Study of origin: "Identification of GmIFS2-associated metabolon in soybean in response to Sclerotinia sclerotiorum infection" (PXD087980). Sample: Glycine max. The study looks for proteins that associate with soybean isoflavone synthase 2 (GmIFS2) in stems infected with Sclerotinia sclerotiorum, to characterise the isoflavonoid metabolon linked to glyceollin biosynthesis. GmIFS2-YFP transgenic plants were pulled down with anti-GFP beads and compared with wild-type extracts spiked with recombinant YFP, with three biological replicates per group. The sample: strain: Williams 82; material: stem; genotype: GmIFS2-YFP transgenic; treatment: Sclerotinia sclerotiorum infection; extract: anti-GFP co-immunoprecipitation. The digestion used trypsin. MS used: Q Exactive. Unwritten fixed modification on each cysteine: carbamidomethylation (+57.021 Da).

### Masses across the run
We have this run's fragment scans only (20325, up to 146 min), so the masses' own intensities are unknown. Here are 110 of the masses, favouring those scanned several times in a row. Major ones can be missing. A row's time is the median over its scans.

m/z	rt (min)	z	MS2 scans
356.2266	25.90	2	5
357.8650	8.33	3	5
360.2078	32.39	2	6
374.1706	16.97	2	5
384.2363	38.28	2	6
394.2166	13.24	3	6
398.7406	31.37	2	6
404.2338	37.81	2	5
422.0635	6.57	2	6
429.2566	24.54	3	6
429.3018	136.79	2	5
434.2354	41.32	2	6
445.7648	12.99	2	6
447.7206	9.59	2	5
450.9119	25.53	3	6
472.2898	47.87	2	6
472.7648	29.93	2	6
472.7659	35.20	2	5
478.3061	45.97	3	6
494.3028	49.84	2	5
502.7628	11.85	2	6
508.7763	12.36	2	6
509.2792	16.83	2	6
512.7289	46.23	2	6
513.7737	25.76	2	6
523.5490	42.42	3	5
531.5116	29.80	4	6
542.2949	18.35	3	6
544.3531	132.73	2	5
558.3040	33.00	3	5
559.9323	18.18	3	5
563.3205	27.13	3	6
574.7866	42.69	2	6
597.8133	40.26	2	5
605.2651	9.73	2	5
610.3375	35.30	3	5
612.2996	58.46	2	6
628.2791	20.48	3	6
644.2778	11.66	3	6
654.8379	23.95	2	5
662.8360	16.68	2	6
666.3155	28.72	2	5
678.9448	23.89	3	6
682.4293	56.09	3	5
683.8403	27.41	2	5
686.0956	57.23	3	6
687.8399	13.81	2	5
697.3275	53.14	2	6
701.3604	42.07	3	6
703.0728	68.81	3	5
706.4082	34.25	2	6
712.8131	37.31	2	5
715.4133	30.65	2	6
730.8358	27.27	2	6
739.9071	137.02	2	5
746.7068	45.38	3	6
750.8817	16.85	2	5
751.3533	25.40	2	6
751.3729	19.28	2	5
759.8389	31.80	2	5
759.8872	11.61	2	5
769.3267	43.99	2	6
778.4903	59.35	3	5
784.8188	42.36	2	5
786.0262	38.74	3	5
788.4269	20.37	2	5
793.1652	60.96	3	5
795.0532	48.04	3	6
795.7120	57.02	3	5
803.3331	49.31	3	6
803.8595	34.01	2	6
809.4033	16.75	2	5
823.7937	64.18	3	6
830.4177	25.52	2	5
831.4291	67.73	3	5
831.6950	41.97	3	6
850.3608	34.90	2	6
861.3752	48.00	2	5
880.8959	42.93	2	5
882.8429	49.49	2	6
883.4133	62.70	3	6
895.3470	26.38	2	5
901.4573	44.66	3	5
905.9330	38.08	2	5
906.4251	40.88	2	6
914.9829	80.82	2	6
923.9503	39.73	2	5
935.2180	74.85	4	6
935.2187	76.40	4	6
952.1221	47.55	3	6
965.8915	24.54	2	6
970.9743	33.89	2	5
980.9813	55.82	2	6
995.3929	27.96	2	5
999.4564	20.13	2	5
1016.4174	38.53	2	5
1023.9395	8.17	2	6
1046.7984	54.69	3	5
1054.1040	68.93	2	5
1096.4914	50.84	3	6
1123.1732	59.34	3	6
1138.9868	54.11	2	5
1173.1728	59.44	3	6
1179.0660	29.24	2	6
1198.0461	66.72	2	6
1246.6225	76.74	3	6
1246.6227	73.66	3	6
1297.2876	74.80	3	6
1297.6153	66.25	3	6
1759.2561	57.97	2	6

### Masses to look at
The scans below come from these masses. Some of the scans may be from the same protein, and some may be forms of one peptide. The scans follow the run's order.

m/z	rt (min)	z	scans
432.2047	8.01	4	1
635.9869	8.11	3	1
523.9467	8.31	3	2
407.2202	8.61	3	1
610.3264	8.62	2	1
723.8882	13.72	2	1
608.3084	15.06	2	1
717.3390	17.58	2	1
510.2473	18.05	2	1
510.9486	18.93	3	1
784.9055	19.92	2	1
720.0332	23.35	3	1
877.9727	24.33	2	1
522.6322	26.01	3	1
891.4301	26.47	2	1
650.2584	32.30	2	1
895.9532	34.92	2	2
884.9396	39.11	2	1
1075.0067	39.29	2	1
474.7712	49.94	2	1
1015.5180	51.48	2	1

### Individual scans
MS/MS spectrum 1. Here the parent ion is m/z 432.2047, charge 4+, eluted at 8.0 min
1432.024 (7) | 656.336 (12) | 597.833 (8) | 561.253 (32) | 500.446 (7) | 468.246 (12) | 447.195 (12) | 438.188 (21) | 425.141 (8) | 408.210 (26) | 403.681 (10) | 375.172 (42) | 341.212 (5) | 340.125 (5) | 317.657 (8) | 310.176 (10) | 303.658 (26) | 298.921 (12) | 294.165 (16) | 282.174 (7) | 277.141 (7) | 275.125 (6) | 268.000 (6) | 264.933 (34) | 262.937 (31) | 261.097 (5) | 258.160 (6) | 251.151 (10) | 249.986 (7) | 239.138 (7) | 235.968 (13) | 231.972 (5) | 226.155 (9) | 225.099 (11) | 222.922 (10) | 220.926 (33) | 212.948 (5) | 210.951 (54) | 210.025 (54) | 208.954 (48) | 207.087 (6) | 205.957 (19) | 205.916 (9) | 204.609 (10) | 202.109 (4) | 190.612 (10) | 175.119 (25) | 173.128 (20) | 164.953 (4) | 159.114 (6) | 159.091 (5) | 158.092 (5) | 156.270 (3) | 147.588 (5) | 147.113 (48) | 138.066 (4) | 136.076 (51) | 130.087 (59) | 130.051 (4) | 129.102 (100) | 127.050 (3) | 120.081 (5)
ID: HRNPEDGSIDHSAYK 99%
Peak identities:
129.102 y1-H2O
130.087 y1-NH3
136.076 Imm-Y
147.113 y1
147.588 b2++
204.609 b3++
277.141 b2-NH3
294.165 b2
310.176 y2
317.657 b5++
340.125 internal DHS
375.172 b6++
403.681 b7++
408.210 b3
438.188 b8-H2O++
447.195 b8++
468.246 y4
561.253 b10++

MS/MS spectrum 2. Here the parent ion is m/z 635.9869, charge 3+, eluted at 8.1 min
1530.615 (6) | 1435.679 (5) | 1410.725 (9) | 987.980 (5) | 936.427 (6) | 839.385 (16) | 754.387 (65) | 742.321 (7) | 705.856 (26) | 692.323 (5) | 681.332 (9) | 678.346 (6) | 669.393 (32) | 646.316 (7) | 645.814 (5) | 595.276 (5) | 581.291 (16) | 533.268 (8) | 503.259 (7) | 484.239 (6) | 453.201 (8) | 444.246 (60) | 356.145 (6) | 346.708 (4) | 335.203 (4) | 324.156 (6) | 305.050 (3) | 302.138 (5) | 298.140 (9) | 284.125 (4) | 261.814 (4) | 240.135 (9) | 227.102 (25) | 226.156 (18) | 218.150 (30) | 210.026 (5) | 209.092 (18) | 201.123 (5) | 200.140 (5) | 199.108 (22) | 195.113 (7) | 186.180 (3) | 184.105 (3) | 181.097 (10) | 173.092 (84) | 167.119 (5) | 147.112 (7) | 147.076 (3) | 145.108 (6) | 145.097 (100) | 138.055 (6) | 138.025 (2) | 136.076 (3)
ID: TAEPPPEEKEEPKPEAK 99%
Peak identities:
145.097 a2
147.112 y1
167.119 internal PP-CO
173.092 b2
195.113 internal PP
199.108 internal EP-CO
200.140 y2-H2O
201.123 y2-NH3
209.092 internal EP-H2O
218.150 y2
226.156 internal PK
227.102 internal EP
284.125 b3-H2O
298.140 internal AEP
302.138 b3
324.156 internal EPP
335.203 y6++
356.145 internal PEE
444.246 y4
453.201 internal PPEE
484.239 internal PEEK
581.291 internal PPEEK
669.393 y6
678.346 internal PPPEEK
705.856 y12++
742.321 internal PEEKEE
754.387 y13++
1410.725 y12

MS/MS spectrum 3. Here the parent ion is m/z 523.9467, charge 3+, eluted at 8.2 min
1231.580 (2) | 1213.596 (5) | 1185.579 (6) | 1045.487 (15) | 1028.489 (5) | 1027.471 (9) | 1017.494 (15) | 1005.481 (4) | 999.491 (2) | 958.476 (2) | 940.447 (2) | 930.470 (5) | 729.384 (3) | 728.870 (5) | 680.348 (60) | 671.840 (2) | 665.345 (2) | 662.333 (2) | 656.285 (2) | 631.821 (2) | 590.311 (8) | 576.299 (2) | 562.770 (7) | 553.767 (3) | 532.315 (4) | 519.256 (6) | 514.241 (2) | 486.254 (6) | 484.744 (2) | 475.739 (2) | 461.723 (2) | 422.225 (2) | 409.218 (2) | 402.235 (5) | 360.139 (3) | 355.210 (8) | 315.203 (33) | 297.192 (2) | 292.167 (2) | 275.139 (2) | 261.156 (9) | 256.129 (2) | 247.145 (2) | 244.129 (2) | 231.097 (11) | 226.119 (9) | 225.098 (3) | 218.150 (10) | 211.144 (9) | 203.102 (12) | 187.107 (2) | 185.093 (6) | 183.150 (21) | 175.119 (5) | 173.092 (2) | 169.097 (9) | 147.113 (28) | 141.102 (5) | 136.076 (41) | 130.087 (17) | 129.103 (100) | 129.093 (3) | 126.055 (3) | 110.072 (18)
ID: LPPTRPSASSSSSPAK 99%
Peak identities:
129.103 y1-H2O
130.087 y1-NH3
147.113 y1
183.150 a2
211.144 b2
218.150 y2
256.129 internal PSA
297.192 y3-H2O
315.203 y3
355.210 internal PTR
402.235 y4
486.254 y15+++
576.299 y6
631.821 y13++
671.840 y14-NH3++
680.348 y14++
728.870 y15++
1005.481 y11

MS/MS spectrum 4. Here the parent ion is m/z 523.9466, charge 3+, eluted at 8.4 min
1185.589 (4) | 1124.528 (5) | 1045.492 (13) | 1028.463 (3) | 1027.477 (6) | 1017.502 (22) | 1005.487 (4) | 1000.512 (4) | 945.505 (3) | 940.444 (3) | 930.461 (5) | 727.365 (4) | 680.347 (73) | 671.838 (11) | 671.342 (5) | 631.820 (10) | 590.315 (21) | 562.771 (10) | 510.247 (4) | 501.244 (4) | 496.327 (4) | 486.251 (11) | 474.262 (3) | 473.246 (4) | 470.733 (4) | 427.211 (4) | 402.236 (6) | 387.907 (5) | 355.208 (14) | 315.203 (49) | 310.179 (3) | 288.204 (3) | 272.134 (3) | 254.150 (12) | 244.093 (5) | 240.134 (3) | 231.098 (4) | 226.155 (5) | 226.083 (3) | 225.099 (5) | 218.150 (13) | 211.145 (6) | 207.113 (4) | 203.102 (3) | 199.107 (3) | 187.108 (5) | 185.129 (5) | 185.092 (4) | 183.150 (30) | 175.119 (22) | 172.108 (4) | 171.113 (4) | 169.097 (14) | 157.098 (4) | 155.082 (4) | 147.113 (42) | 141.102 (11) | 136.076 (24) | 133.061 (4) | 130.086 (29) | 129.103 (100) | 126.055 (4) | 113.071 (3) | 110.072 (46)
The same precursor as scan 3 and at about the same time. Shared peaks include that scan's y1, y2, y3, y4, y11, y13++, y14++ and y15+++.
ID: LPPTRPSASSSSSPAK 90%
Peak identities:
129.103 y1-H2O
130.086 y1-NH3
147.113 y1
183.150 a2
211.145 b2
218.150 y2
315.203 y3
355.208 internal PTR
402.236 y4
486.251 y15+++
631.820 y13++
671.342 y14-H2O++
671.838 y14-NH3++
680.347 y14++
1005.487 y11

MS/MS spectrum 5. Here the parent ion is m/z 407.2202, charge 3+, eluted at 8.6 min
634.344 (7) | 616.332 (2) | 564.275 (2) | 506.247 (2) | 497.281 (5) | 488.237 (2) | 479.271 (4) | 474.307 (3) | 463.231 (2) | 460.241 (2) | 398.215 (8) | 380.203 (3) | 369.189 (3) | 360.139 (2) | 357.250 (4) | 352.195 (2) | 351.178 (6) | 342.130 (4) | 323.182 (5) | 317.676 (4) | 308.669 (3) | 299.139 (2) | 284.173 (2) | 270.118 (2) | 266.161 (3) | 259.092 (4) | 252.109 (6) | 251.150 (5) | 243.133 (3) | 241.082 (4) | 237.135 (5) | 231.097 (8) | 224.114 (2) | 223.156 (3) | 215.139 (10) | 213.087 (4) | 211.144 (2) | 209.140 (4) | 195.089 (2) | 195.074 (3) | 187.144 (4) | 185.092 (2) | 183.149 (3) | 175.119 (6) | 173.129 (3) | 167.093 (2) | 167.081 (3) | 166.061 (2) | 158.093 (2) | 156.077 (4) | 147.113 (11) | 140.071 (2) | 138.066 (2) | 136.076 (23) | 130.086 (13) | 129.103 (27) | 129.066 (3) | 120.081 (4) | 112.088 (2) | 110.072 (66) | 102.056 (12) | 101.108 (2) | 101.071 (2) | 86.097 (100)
ID: IEETLHVGGHK 99%
Peak identities:
86.097 Imm-L/I
101.108 Imm-K
102.056 Imm-E
110.072 Imm-H
129.103 y1-H2O
130.086 y1-NH3
147.113 y1
167.093 internal GH-CO
195.089 internal GH
209.140 internal HV-CO
213.087 internal ET-H2O
215.139 a2
223.156 internal LH-CO
231.097 internal ET
237.135 internal HV
241.082 internal EE-H2O
243.133 b2
251.150 internal LH
252.109 internal GGH
259.092 internal EE
266.161 y2-H2O
284.173 y2
317.676 y6++
323.182 y3-H2O
342.130 internal EET-H2O
351.178 internal HVGG
360.139 internal EET
380.203 y4-H2O
398.215 y4
497.281 y5
634.344 y6

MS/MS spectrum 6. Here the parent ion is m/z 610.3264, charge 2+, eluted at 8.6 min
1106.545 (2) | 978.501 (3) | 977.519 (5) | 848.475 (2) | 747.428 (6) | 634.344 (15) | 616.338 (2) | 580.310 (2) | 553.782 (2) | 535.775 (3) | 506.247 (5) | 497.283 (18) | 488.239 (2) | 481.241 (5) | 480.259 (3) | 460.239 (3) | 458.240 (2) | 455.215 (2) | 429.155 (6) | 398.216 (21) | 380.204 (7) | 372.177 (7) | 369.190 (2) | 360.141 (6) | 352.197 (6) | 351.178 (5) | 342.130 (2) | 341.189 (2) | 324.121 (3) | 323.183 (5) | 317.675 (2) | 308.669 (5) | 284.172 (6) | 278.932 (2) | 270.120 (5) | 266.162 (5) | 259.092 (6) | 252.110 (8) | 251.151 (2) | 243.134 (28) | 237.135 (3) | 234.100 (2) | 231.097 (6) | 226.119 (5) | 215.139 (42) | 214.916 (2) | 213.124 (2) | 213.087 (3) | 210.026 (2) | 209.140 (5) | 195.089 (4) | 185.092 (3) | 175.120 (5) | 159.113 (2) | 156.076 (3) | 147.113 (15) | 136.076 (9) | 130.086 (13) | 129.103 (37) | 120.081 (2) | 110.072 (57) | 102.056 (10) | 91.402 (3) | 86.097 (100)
The same neutral mass as scan 5, in a different charge state and at about the same time. Shared peaks include that scan's b2, y1, y2, y4, y5, y6 and y6++.
ID: IEETLHVGGHK 99%
Peak identities:
86.097 Imm-L/I
102.056 Imm-E
110.072 Imm-H
129.103 y1-H2O
130.086 y1-NH3
147.113 y1
195.089 internal GH
209.140 internal HV-CO
213.087 internal ET-H2O
215.139 a2
231.097 internal ET
237.135 internal HV
243.134 b2
251.151 internal LH
252.110 internal GGH
259.092 internal EE
266.162 y2-H2O
284.172 y2
317.675 y6++
323.183 y3-H2O
342.130 internal EET-H2O
351.178 internal HVGG
352.197 internal TLH
360.141 internal EET
372.177 b3
380.204 y4-H2O
398.216 y4
455.215 b4-H2O
480.259 y5-NH3
481.241 internal ETLH
497.283 y5
553.782 y10++
634.344 y6
747.428 y7
848.475 y8
977.519 y9

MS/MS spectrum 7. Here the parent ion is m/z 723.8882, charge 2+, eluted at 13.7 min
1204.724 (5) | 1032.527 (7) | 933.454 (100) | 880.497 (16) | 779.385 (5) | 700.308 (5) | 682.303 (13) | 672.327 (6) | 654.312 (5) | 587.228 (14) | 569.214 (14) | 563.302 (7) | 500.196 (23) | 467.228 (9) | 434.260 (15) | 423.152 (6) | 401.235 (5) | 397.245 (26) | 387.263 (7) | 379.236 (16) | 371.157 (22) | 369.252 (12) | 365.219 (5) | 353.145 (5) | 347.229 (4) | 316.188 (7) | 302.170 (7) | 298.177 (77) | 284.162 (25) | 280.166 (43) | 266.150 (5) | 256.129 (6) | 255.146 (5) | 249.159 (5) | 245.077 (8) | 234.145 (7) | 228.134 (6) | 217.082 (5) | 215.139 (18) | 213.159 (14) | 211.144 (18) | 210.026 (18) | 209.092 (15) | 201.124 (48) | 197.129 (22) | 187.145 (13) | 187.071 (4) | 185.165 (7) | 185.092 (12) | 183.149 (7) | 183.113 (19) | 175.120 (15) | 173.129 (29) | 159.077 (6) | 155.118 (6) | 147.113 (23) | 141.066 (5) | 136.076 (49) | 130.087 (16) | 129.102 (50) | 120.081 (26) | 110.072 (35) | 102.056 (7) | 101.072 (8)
ID: LTTVVPGTDESISK 99%
Peak identities:
102.056 Imm-E
129.102 y1-H2O
130.087 y1-NH3
147.113 y1
187.145 a2
197.129 b2-H2O
215.139 b2
234.145 y2
256.129 internal PGT
284.162 internal TTV-H2O
298.177 b3-H2O
302.170 internal TTV
316.188 b3
347.229 y3
371.157 internal PGTD
397.245 b4-H2O
434.260 y4
467.228 y9++
500.196 internal PGTDE
563.302 y5
587.228 internal PGTDES
779.385 y7
933.454 y9
1032.527 y10

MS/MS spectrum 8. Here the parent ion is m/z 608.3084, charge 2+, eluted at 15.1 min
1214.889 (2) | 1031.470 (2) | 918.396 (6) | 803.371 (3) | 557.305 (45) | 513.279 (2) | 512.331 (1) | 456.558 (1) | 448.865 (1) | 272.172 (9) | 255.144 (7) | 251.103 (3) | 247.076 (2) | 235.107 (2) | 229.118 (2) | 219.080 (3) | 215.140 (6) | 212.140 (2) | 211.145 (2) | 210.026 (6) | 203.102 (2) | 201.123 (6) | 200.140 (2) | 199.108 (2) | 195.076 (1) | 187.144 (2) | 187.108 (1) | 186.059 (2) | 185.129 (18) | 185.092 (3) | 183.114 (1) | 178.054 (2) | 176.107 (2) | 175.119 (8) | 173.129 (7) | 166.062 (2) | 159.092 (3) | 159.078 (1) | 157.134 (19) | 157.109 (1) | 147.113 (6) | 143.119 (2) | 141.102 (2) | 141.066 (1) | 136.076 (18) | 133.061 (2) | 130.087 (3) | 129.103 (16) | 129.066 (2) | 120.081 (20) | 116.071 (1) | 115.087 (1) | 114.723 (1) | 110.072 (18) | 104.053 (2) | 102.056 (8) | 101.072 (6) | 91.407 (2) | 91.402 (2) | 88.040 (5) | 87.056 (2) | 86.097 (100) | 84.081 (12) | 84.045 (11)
ID: IAIDMDPSTPR 99%
Peak identities:
86.097 Imm-L/I
88.040 Imm-D
104.053 Imm-M
157.109 y1-H2O
157.134 a2
175.119 y1
185.092 internal PS
185.129 b2
199.108 internal TP
201.123 internal ID-CO
219.080 internal DM-CO
229.118 internal ID
247.076 internal DM
255.144 y2-NH3
272.172 y2
557.305 y5
803.371 y7
918.396 y8

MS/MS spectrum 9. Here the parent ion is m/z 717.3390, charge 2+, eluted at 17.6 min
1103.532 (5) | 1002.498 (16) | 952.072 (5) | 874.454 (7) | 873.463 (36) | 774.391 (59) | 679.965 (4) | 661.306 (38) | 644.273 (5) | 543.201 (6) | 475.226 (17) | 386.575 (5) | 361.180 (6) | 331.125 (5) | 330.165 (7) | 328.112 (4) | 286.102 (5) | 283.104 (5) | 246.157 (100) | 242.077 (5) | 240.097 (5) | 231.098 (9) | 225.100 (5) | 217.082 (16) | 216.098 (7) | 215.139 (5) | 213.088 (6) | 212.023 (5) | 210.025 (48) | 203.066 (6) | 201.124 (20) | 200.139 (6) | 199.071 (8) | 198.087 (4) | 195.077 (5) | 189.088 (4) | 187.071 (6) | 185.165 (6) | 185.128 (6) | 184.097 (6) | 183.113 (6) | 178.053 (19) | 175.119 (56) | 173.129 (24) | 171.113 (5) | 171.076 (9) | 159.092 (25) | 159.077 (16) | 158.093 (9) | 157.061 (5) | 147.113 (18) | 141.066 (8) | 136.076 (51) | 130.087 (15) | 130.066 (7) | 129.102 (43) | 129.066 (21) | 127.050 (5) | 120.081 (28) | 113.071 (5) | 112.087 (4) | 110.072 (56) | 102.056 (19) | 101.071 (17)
ID: AGSDTEVLWNDAR 99%
Peak identities:
101.071 a2
102.056 Imm-E
112.087 Imm-R-NH3
129.066 b2
158.093 y1-NH3
159.077 internal DA-CO
159.092 Imm-W
175.119 y1
187.071 internal DA
189.088 internal DT-CO
198.087 b3-H2O
199.071 internal DT-H2O
203.066 internal SD
213.088 internal TE-H2O
216.098 b3
217.082 internal DT
231.098 internal TE
246.157 y2
330.165 internal TEV
331.125 b4
361.180 y3
475.226 y4
543.201 b6-H2O
644.273 y5-NH3
661.306 y5
774.391 y6
873.463 y7
1002.498 y8

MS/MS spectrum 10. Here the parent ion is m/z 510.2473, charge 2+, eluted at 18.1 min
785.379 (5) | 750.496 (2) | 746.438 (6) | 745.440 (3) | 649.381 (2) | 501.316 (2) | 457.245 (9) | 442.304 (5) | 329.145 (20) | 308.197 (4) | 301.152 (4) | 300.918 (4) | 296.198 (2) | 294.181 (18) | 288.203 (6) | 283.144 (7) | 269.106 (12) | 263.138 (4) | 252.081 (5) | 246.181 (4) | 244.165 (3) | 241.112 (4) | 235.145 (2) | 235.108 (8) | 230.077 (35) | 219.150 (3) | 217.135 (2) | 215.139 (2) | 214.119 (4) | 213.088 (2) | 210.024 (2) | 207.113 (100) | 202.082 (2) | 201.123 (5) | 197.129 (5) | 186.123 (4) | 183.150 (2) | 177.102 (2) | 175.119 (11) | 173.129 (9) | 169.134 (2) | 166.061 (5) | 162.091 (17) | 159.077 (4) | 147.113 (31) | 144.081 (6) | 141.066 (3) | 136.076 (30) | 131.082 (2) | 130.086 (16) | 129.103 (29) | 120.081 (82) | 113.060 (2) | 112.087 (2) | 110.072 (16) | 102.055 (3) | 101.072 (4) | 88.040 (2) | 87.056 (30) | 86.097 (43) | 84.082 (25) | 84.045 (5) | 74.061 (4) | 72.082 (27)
ID: SFDNVYFK 95%
Peak identities:
72.082 Imm-V
84.082 Imm-K-NH3
87.056 Imm-N
88.040 Imm-D
120.081 Imm-F
129.103 y1-H2O
130.086 y1-NH3
136.076 Imm-Y
147.113 y1
186.123 internal NV-CO
202.082 internal DN-CO
207.113 a2
214.119 internal NV
230.077 internal DN
235.108 b2
235.145 internal VY-CO
263.138 internal VY
294.181 y2
329.145 internal DNV
457.245 y3
785.379 y6

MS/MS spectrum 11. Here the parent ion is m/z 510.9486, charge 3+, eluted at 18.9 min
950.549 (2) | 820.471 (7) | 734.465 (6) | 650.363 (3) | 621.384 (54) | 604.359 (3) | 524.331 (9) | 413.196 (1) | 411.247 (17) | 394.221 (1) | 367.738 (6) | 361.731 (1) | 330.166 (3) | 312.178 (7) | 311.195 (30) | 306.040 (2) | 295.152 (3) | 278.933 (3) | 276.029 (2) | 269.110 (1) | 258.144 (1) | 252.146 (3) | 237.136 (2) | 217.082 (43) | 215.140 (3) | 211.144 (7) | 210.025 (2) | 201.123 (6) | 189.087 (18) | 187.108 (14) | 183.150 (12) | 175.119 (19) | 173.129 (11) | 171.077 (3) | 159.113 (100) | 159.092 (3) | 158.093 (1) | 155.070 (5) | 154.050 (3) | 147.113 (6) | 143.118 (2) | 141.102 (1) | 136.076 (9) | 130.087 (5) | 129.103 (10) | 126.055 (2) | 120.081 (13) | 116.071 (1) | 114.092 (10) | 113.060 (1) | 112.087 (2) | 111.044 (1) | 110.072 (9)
ID: LITHRIPYTSSDK 35% or something unlisted 65%
Peak identities:
110.072 Imm-H
112.087 Imm-R-NH3
129.103 y1-H2O
130.087 y1-NH3
136.076 Imm-Y
147.113 y1
311.195 b5++
367.738 b6++
604.359 b5-NH3
621.384 b5
734.465 b6

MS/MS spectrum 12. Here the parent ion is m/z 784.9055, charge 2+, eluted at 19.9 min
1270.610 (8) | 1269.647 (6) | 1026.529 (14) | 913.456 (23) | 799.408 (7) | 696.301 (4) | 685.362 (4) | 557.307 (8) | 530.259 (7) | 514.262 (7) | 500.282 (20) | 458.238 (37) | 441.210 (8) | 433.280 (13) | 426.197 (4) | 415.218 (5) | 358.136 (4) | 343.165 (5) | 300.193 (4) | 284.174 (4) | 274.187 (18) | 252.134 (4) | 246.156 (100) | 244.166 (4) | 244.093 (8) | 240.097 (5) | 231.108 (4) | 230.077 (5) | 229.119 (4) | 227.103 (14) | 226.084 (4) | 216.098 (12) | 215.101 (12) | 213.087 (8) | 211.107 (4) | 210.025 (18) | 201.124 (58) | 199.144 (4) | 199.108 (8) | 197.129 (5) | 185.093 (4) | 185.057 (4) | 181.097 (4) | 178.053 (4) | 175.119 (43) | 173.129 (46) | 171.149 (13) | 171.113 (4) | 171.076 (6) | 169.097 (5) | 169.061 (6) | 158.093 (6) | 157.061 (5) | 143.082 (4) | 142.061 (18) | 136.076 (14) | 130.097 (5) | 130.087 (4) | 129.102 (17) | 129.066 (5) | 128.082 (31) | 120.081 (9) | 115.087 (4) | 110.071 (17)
ID: SLVDQLNNQVPDAR 99%
Peak identities:
158.093 y1-NH3
173.129 a2
175.119 y1
185.093 internal PD-CO
197.129 internal VP
201.124 b2
213.087 internal PD
215.101 internal VD
216.098 internal DQ-CO
244.093 internal DQ
246.156 y2
300.193 b3
343.165 internal VDQ
415.218 b4
441.210 y4-NH3
458.238 y4
557.307 y5
685.362 y6
799.408 y7
913.456 y8
1026.529 y9

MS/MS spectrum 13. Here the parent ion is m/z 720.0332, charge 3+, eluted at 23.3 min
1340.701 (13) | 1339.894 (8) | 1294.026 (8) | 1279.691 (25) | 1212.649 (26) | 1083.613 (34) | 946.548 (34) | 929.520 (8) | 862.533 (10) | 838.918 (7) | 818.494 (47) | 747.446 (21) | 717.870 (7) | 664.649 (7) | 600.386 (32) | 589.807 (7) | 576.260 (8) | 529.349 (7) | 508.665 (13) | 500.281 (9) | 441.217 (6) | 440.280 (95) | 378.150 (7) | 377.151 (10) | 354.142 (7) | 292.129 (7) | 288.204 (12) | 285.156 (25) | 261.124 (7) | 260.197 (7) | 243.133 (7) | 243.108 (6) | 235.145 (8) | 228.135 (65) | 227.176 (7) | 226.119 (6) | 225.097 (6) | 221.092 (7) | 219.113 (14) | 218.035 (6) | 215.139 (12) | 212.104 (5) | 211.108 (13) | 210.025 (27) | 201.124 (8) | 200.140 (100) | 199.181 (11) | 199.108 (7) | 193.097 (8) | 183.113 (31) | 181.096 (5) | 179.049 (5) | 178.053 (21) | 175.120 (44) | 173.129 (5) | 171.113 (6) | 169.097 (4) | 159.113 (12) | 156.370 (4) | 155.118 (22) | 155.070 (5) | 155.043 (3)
ID: NLGYQNQQEHQAFAQLLR 99%
Peak identities:
171.113 internal LG
175.120 y1
193.097 internal GY-CO
199.181 internal LL-CO
200.140 a2
211.108 b2-NH3
219.113 internal AF
221.092 internal GY
227.176 internal LL
228.135 b2
243.108 internal QN
285.156 b3
288.204 y2
292.129 internal YQ
529.349 y4
600.386 y5
747.446 y6
818.494 y7
929.520 y8-NH3
946.548 y8
1083.613 y9
1212.649 y10
1340.701 y11

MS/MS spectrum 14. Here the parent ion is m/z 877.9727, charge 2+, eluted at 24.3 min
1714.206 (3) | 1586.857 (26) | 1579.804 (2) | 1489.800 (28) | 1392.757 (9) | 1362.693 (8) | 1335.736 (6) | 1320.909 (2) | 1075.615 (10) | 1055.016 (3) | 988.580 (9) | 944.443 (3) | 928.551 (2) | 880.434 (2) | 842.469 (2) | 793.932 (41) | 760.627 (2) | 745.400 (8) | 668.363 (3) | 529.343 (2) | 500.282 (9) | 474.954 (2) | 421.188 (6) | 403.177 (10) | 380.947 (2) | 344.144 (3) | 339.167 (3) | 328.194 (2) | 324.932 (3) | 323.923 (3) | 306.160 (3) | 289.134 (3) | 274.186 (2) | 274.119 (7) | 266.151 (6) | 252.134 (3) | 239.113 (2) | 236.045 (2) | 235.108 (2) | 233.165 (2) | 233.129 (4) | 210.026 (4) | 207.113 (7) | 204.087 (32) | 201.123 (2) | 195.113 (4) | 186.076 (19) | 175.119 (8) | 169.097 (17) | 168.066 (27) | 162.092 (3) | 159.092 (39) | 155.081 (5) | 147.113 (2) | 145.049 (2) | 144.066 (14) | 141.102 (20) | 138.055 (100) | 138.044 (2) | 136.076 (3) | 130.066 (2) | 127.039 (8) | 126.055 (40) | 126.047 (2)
ID: APPPGPYSGTSTLALVAR 90%
Peak identities:
136.076 Imm-Y
141.102 a2
169.097 b2
175.119 y1
252.134 internal PPG
266.151 b3
328.194 y3-NH3
529.343 y5
668.363 y13++
745.400 y15++
793.932 y16++
842.469 y17++
988.580 y10
1075.615 y11
1335.736 y13
1392.757 y14
1489.800 y15
1586.857 y16

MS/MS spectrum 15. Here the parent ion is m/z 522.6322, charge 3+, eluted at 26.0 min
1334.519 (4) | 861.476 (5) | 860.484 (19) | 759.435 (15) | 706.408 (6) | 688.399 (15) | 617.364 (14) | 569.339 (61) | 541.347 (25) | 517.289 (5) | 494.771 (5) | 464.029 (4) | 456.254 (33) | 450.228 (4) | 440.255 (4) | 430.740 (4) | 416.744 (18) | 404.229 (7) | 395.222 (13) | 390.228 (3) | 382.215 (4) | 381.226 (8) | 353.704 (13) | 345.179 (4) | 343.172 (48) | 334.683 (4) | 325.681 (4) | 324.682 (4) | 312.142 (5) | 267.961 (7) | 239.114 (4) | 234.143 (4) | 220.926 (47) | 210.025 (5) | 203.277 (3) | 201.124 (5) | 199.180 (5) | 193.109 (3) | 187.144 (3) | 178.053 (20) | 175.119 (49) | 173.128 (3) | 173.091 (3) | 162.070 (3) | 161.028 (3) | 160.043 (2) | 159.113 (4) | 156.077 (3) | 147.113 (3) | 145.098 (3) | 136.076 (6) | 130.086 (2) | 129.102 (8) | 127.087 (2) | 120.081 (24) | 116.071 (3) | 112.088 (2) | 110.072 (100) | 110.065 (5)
ID: RADLIHTAATILDR 99%
Peak identities:
110.072 Imm-H
112.088 Imm-R-NH3
145.098 internal TA-CO
173.091 internal TA
175.119 y1
239.114 internal HT
343.172 b3
345.179 internal TAAT
353.704 b6++
395.222 b7-H2O++
404.229 b7++
430.740 y8++
456.254 b4
541.347 a5
569.339 b5
617.364 y5
688.399 y6
706.408 b6
759.435 y7
860.484 y8

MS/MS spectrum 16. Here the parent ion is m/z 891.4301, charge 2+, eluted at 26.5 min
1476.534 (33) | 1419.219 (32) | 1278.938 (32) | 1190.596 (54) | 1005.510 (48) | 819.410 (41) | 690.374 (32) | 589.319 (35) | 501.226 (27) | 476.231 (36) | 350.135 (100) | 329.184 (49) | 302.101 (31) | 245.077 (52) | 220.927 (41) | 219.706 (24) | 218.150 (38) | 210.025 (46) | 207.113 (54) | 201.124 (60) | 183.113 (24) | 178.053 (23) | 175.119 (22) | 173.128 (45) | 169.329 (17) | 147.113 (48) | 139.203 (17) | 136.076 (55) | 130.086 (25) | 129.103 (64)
ID: ISFDEGQSVETLEEAK 99%
Peak identities:
129.103 y1-H2O
130.086 y1-NH3
147.113 y1
173.128 a2
183.113 b2-H2O
201.124 b2
218.150 y2
245.077 internal DE
302.101 internal DEG
329.184 y3-H2O
350.135 internal SFD
476.231 y4
589.319 y5
690.374 y6
819.410 y7
1005.510 y9
1190.596 y11

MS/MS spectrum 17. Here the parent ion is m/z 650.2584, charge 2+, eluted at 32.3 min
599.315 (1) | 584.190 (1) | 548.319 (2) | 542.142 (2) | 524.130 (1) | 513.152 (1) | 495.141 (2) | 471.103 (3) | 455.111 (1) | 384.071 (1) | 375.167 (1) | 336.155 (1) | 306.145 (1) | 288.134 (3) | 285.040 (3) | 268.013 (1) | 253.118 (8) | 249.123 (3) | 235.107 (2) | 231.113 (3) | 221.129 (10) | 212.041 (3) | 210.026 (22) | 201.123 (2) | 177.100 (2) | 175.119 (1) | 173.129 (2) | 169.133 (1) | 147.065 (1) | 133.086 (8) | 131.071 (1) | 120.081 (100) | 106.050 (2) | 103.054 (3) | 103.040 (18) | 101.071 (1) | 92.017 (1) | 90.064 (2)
ID: no confident match

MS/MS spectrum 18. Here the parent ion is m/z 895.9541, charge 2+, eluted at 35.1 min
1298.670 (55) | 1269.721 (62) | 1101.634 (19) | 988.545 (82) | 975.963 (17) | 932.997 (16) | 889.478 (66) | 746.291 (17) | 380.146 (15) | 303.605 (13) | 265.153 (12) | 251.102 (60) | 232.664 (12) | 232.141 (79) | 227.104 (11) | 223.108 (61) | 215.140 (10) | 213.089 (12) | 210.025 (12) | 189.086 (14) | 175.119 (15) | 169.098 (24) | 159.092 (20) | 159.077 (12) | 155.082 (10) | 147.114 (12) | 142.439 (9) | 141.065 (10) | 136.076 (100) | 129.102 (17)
ID: AGYDDPAIVTGLGTIDGR 90%
Peak identities:
136.076 Imm-Y
141.065 internal TG-H2O
159.077 internal TG
169.098 internal PA
175.119 y1
213.089 internal DP
215.140 internal TI
232.141 y2
889.478 y9
988.545 y10
1101.634 y11
1269.721 y13

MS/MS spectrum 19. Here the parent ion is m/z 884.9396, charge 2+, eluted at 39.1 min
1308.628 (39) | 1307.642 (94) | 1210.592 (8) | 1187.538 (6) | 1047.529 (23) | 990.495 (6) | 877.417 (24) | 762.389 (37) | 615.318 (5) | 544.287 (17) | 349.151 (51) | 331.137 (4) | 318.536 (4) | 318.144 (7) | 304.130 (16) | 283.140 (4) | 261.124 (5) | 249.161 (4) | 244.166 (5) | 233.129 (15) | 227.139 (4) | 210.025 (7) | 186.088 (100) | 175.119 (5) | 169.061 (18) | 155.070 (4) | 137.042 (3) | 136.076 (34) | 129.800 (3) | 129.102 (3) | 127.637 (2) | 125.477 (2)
ID: ANYLPYGIDFAGGPTGR 99%
Peak identities:
136.076 Imm-Y
169.061 b2-NH3
175.119 y1
186.088 b2
233.129 internal PY-CO
261.124 internal PY
283.140 internal AGGP
318.144 internal PYG
331.137 b3-H2O
349.151 b3
544.287 y6
615.318 y7
762.389 y8
877.417 y9
990.495 y10
1047.529 y11
1210.592 y12
1307.642 y13

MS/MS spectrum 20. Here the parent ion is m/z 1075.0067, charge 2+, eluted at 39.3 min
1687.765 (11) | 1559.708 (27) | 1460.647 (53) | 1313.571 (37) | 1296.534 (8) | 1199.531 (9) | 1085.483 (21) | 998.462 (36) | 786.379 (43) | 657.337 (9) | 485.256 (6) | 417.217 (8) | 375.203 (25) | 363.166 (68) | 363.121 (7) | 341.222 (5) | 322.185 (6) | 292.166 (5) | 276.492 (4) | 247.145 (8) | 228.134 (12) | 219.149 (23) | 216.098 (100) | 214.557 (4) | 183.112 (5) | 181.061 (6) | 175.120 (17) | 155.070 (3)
ID: SQFVQVFNNSPDETAYFR 99%
Peak identities:
175.120 y1
216.098 b2
219.149 internal FV-CO
228.134 internal VQ
247.145 internal FV
322.185 y2
363.166 b3
375.203 internal QFV
485.256 y3
657.337 y5
786.379 y6
998.462 y8
1085.483 y9
1199.531 y10
1296.534 y11-NH3
1313.571 y11
1460.647 y12
1559.708 y13
1687.765 y14

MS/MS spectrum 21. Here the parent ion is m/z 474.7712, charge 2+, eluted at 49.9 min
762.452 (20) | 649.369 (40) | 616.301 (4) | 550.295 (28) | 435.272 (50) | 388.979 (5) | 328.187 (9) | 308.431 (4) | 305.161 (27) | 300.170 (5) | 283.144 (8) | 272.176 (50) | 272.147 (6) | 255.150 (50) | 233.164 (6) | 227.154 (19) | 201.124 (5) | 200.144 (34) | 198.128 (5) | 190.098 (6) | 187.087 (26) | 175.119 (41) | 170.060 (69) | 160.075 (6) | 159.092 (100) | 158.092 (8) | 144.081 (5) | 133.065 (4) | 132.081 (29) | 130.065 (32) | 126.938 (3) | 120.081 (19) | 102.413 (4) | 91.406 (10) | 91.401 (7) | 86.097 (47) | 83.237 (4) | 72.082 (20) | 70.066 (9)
ID: WLVDIFR 99%
Peak identities:
72.082 Imm-V
86.097 Imm-L/I
120.081 Imm-F
158.092 y1-NH3
159.092 Imm-W
175.119 y1
272.176 a2
300.170 b2
305.161 y2-NH3
328.187 internal LVD
435.272 y3
550.295 y4
649.369 y5
762.452 y6

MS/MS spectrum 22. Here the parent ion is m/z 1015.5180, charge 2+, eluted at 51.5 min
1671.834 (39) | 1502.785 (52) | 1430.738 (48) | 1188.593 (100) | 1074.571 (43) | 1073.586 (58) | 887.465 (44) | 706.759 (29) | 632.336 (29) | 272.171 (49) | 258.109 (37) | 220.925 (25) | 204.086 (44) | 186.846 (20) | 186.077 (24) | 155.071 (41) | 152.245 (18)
ID: AGELSAAELDSVMTVVANPR 90%
Peak identities:
258.109 b3
272.171 y2
887.465 y8
1073.586 y10
1188.593 y11
1430.738 y13

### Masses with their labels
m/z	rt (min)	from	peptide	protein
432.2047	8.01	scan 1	HRNPEDGSIDHSAYK	RNA helicase (I1KU63)
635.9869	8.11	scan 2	TAEPPPEEKEEPKPEAK	H15 domain-containing protein (I1JF32)
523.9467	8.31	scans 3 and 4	LPPTRPSASSSSSPAK	H15 domain-containing protein (I1JF32)
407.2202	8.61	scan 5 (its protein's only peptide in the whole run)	IEETLHVGGHK	SRC1 (rests on one peptide)
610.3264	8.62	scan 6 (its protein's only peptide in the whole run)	IEETLHVGGHK	SRC1 (rests on one peptide)
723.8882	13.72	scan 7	LTTVVPGTDESISK	ACT domain-containing protein (K7KQP0)
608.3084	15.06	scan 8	IAIDMDPSTPR	Peroxidase (C6TL64)
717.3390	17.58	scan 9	AGSDTEVLWNDAR	Eukaryotic translation initiation factor 3 subunit B (I1JK05)
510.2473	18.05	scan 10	SFDNVYFK	Peroxidase (C6TL64)
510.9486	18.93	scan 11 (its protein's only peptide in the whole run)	LITHRIPYTSSDK (only a guess)	Uncharacterized protein (K7MBJ7), if the peptide is right (rests on one peptide)
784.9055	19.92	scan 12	SLVDQLNNQVPDAR	Uncharacterized protein (A0A368UGZ7)
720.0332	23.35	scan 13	NLGYQNQQEHQAFAQLLR	Protein transport protein SEC23 (I1LN41)
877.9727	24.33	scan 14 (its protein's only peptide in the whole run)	APPPGPYSGTSTLALVAR	Uncharacterized protein (K7LFD7) (rests on one peptide)
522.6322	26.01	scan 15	RADLIHTAATILDR	RNA helicase (I1KU63)
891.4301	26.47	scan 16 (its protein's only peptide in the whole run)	ISFDEGQSVETLEEAK	CREG-like beta-barrel domain-containing protein (C6TIR3) (rests on one peptide)
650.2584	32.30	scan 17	no label	-
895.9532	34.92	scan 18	AGYDDPAIVTGLGTIDGR	accA-2
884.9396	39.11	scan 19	ANYLPYGIDFAGGPTGR	Uncharacterized protein (A0A368UGZ7)
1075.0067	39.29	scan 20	SQFVQVFNNSPDETAYFR	Protein transport protein SEC23 (I1LN41)
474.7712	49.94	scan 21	WLVDIFR	ACT domain-containing protein (K7KQP0)
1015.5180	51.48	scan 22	AGELSAAELDSVMTVVANPR	40S ribosomal protein S18 (A0A0R0EC54)

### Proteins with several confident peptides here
- Scans 1 and 15: 2 peptides of RNA helicase (LOC100816176, I1KU63). These scans cover residues 559-573 and 989-1002 of its 2183 residues.
- Scans 2, 3 and 4: 2 peptides of H15 domain-containing protein (GLYMA_02G140900, I1JF32). These scans cover residues 18-34 and 121-136 of its 263 residues.
- Scans 7 and 21: 2 peptides of ACT domain-containing protein (LOC100779210, K7KQP0). These scans cover residues 172-178 and 350-363 of its 476 residues.
- Scans 8 and 10: 2 peptides of Peroxidase (LOC100804350, C6TL64). These scans cover residues 244-262 of its 328 residues.
- Scans 12 and 19: 2 peptides of Uncharacterized protein (LOC100791711, A0A368UGZ7). These scans cover residues 54-70 and 257-270 of its 364 residues.
- Scans 13 and 20: 2 peptides of Protein transport protein SEC23 (LOC100789860, I1LN41). These scans cover residues 592-609 and 674-691 of its 767 residues.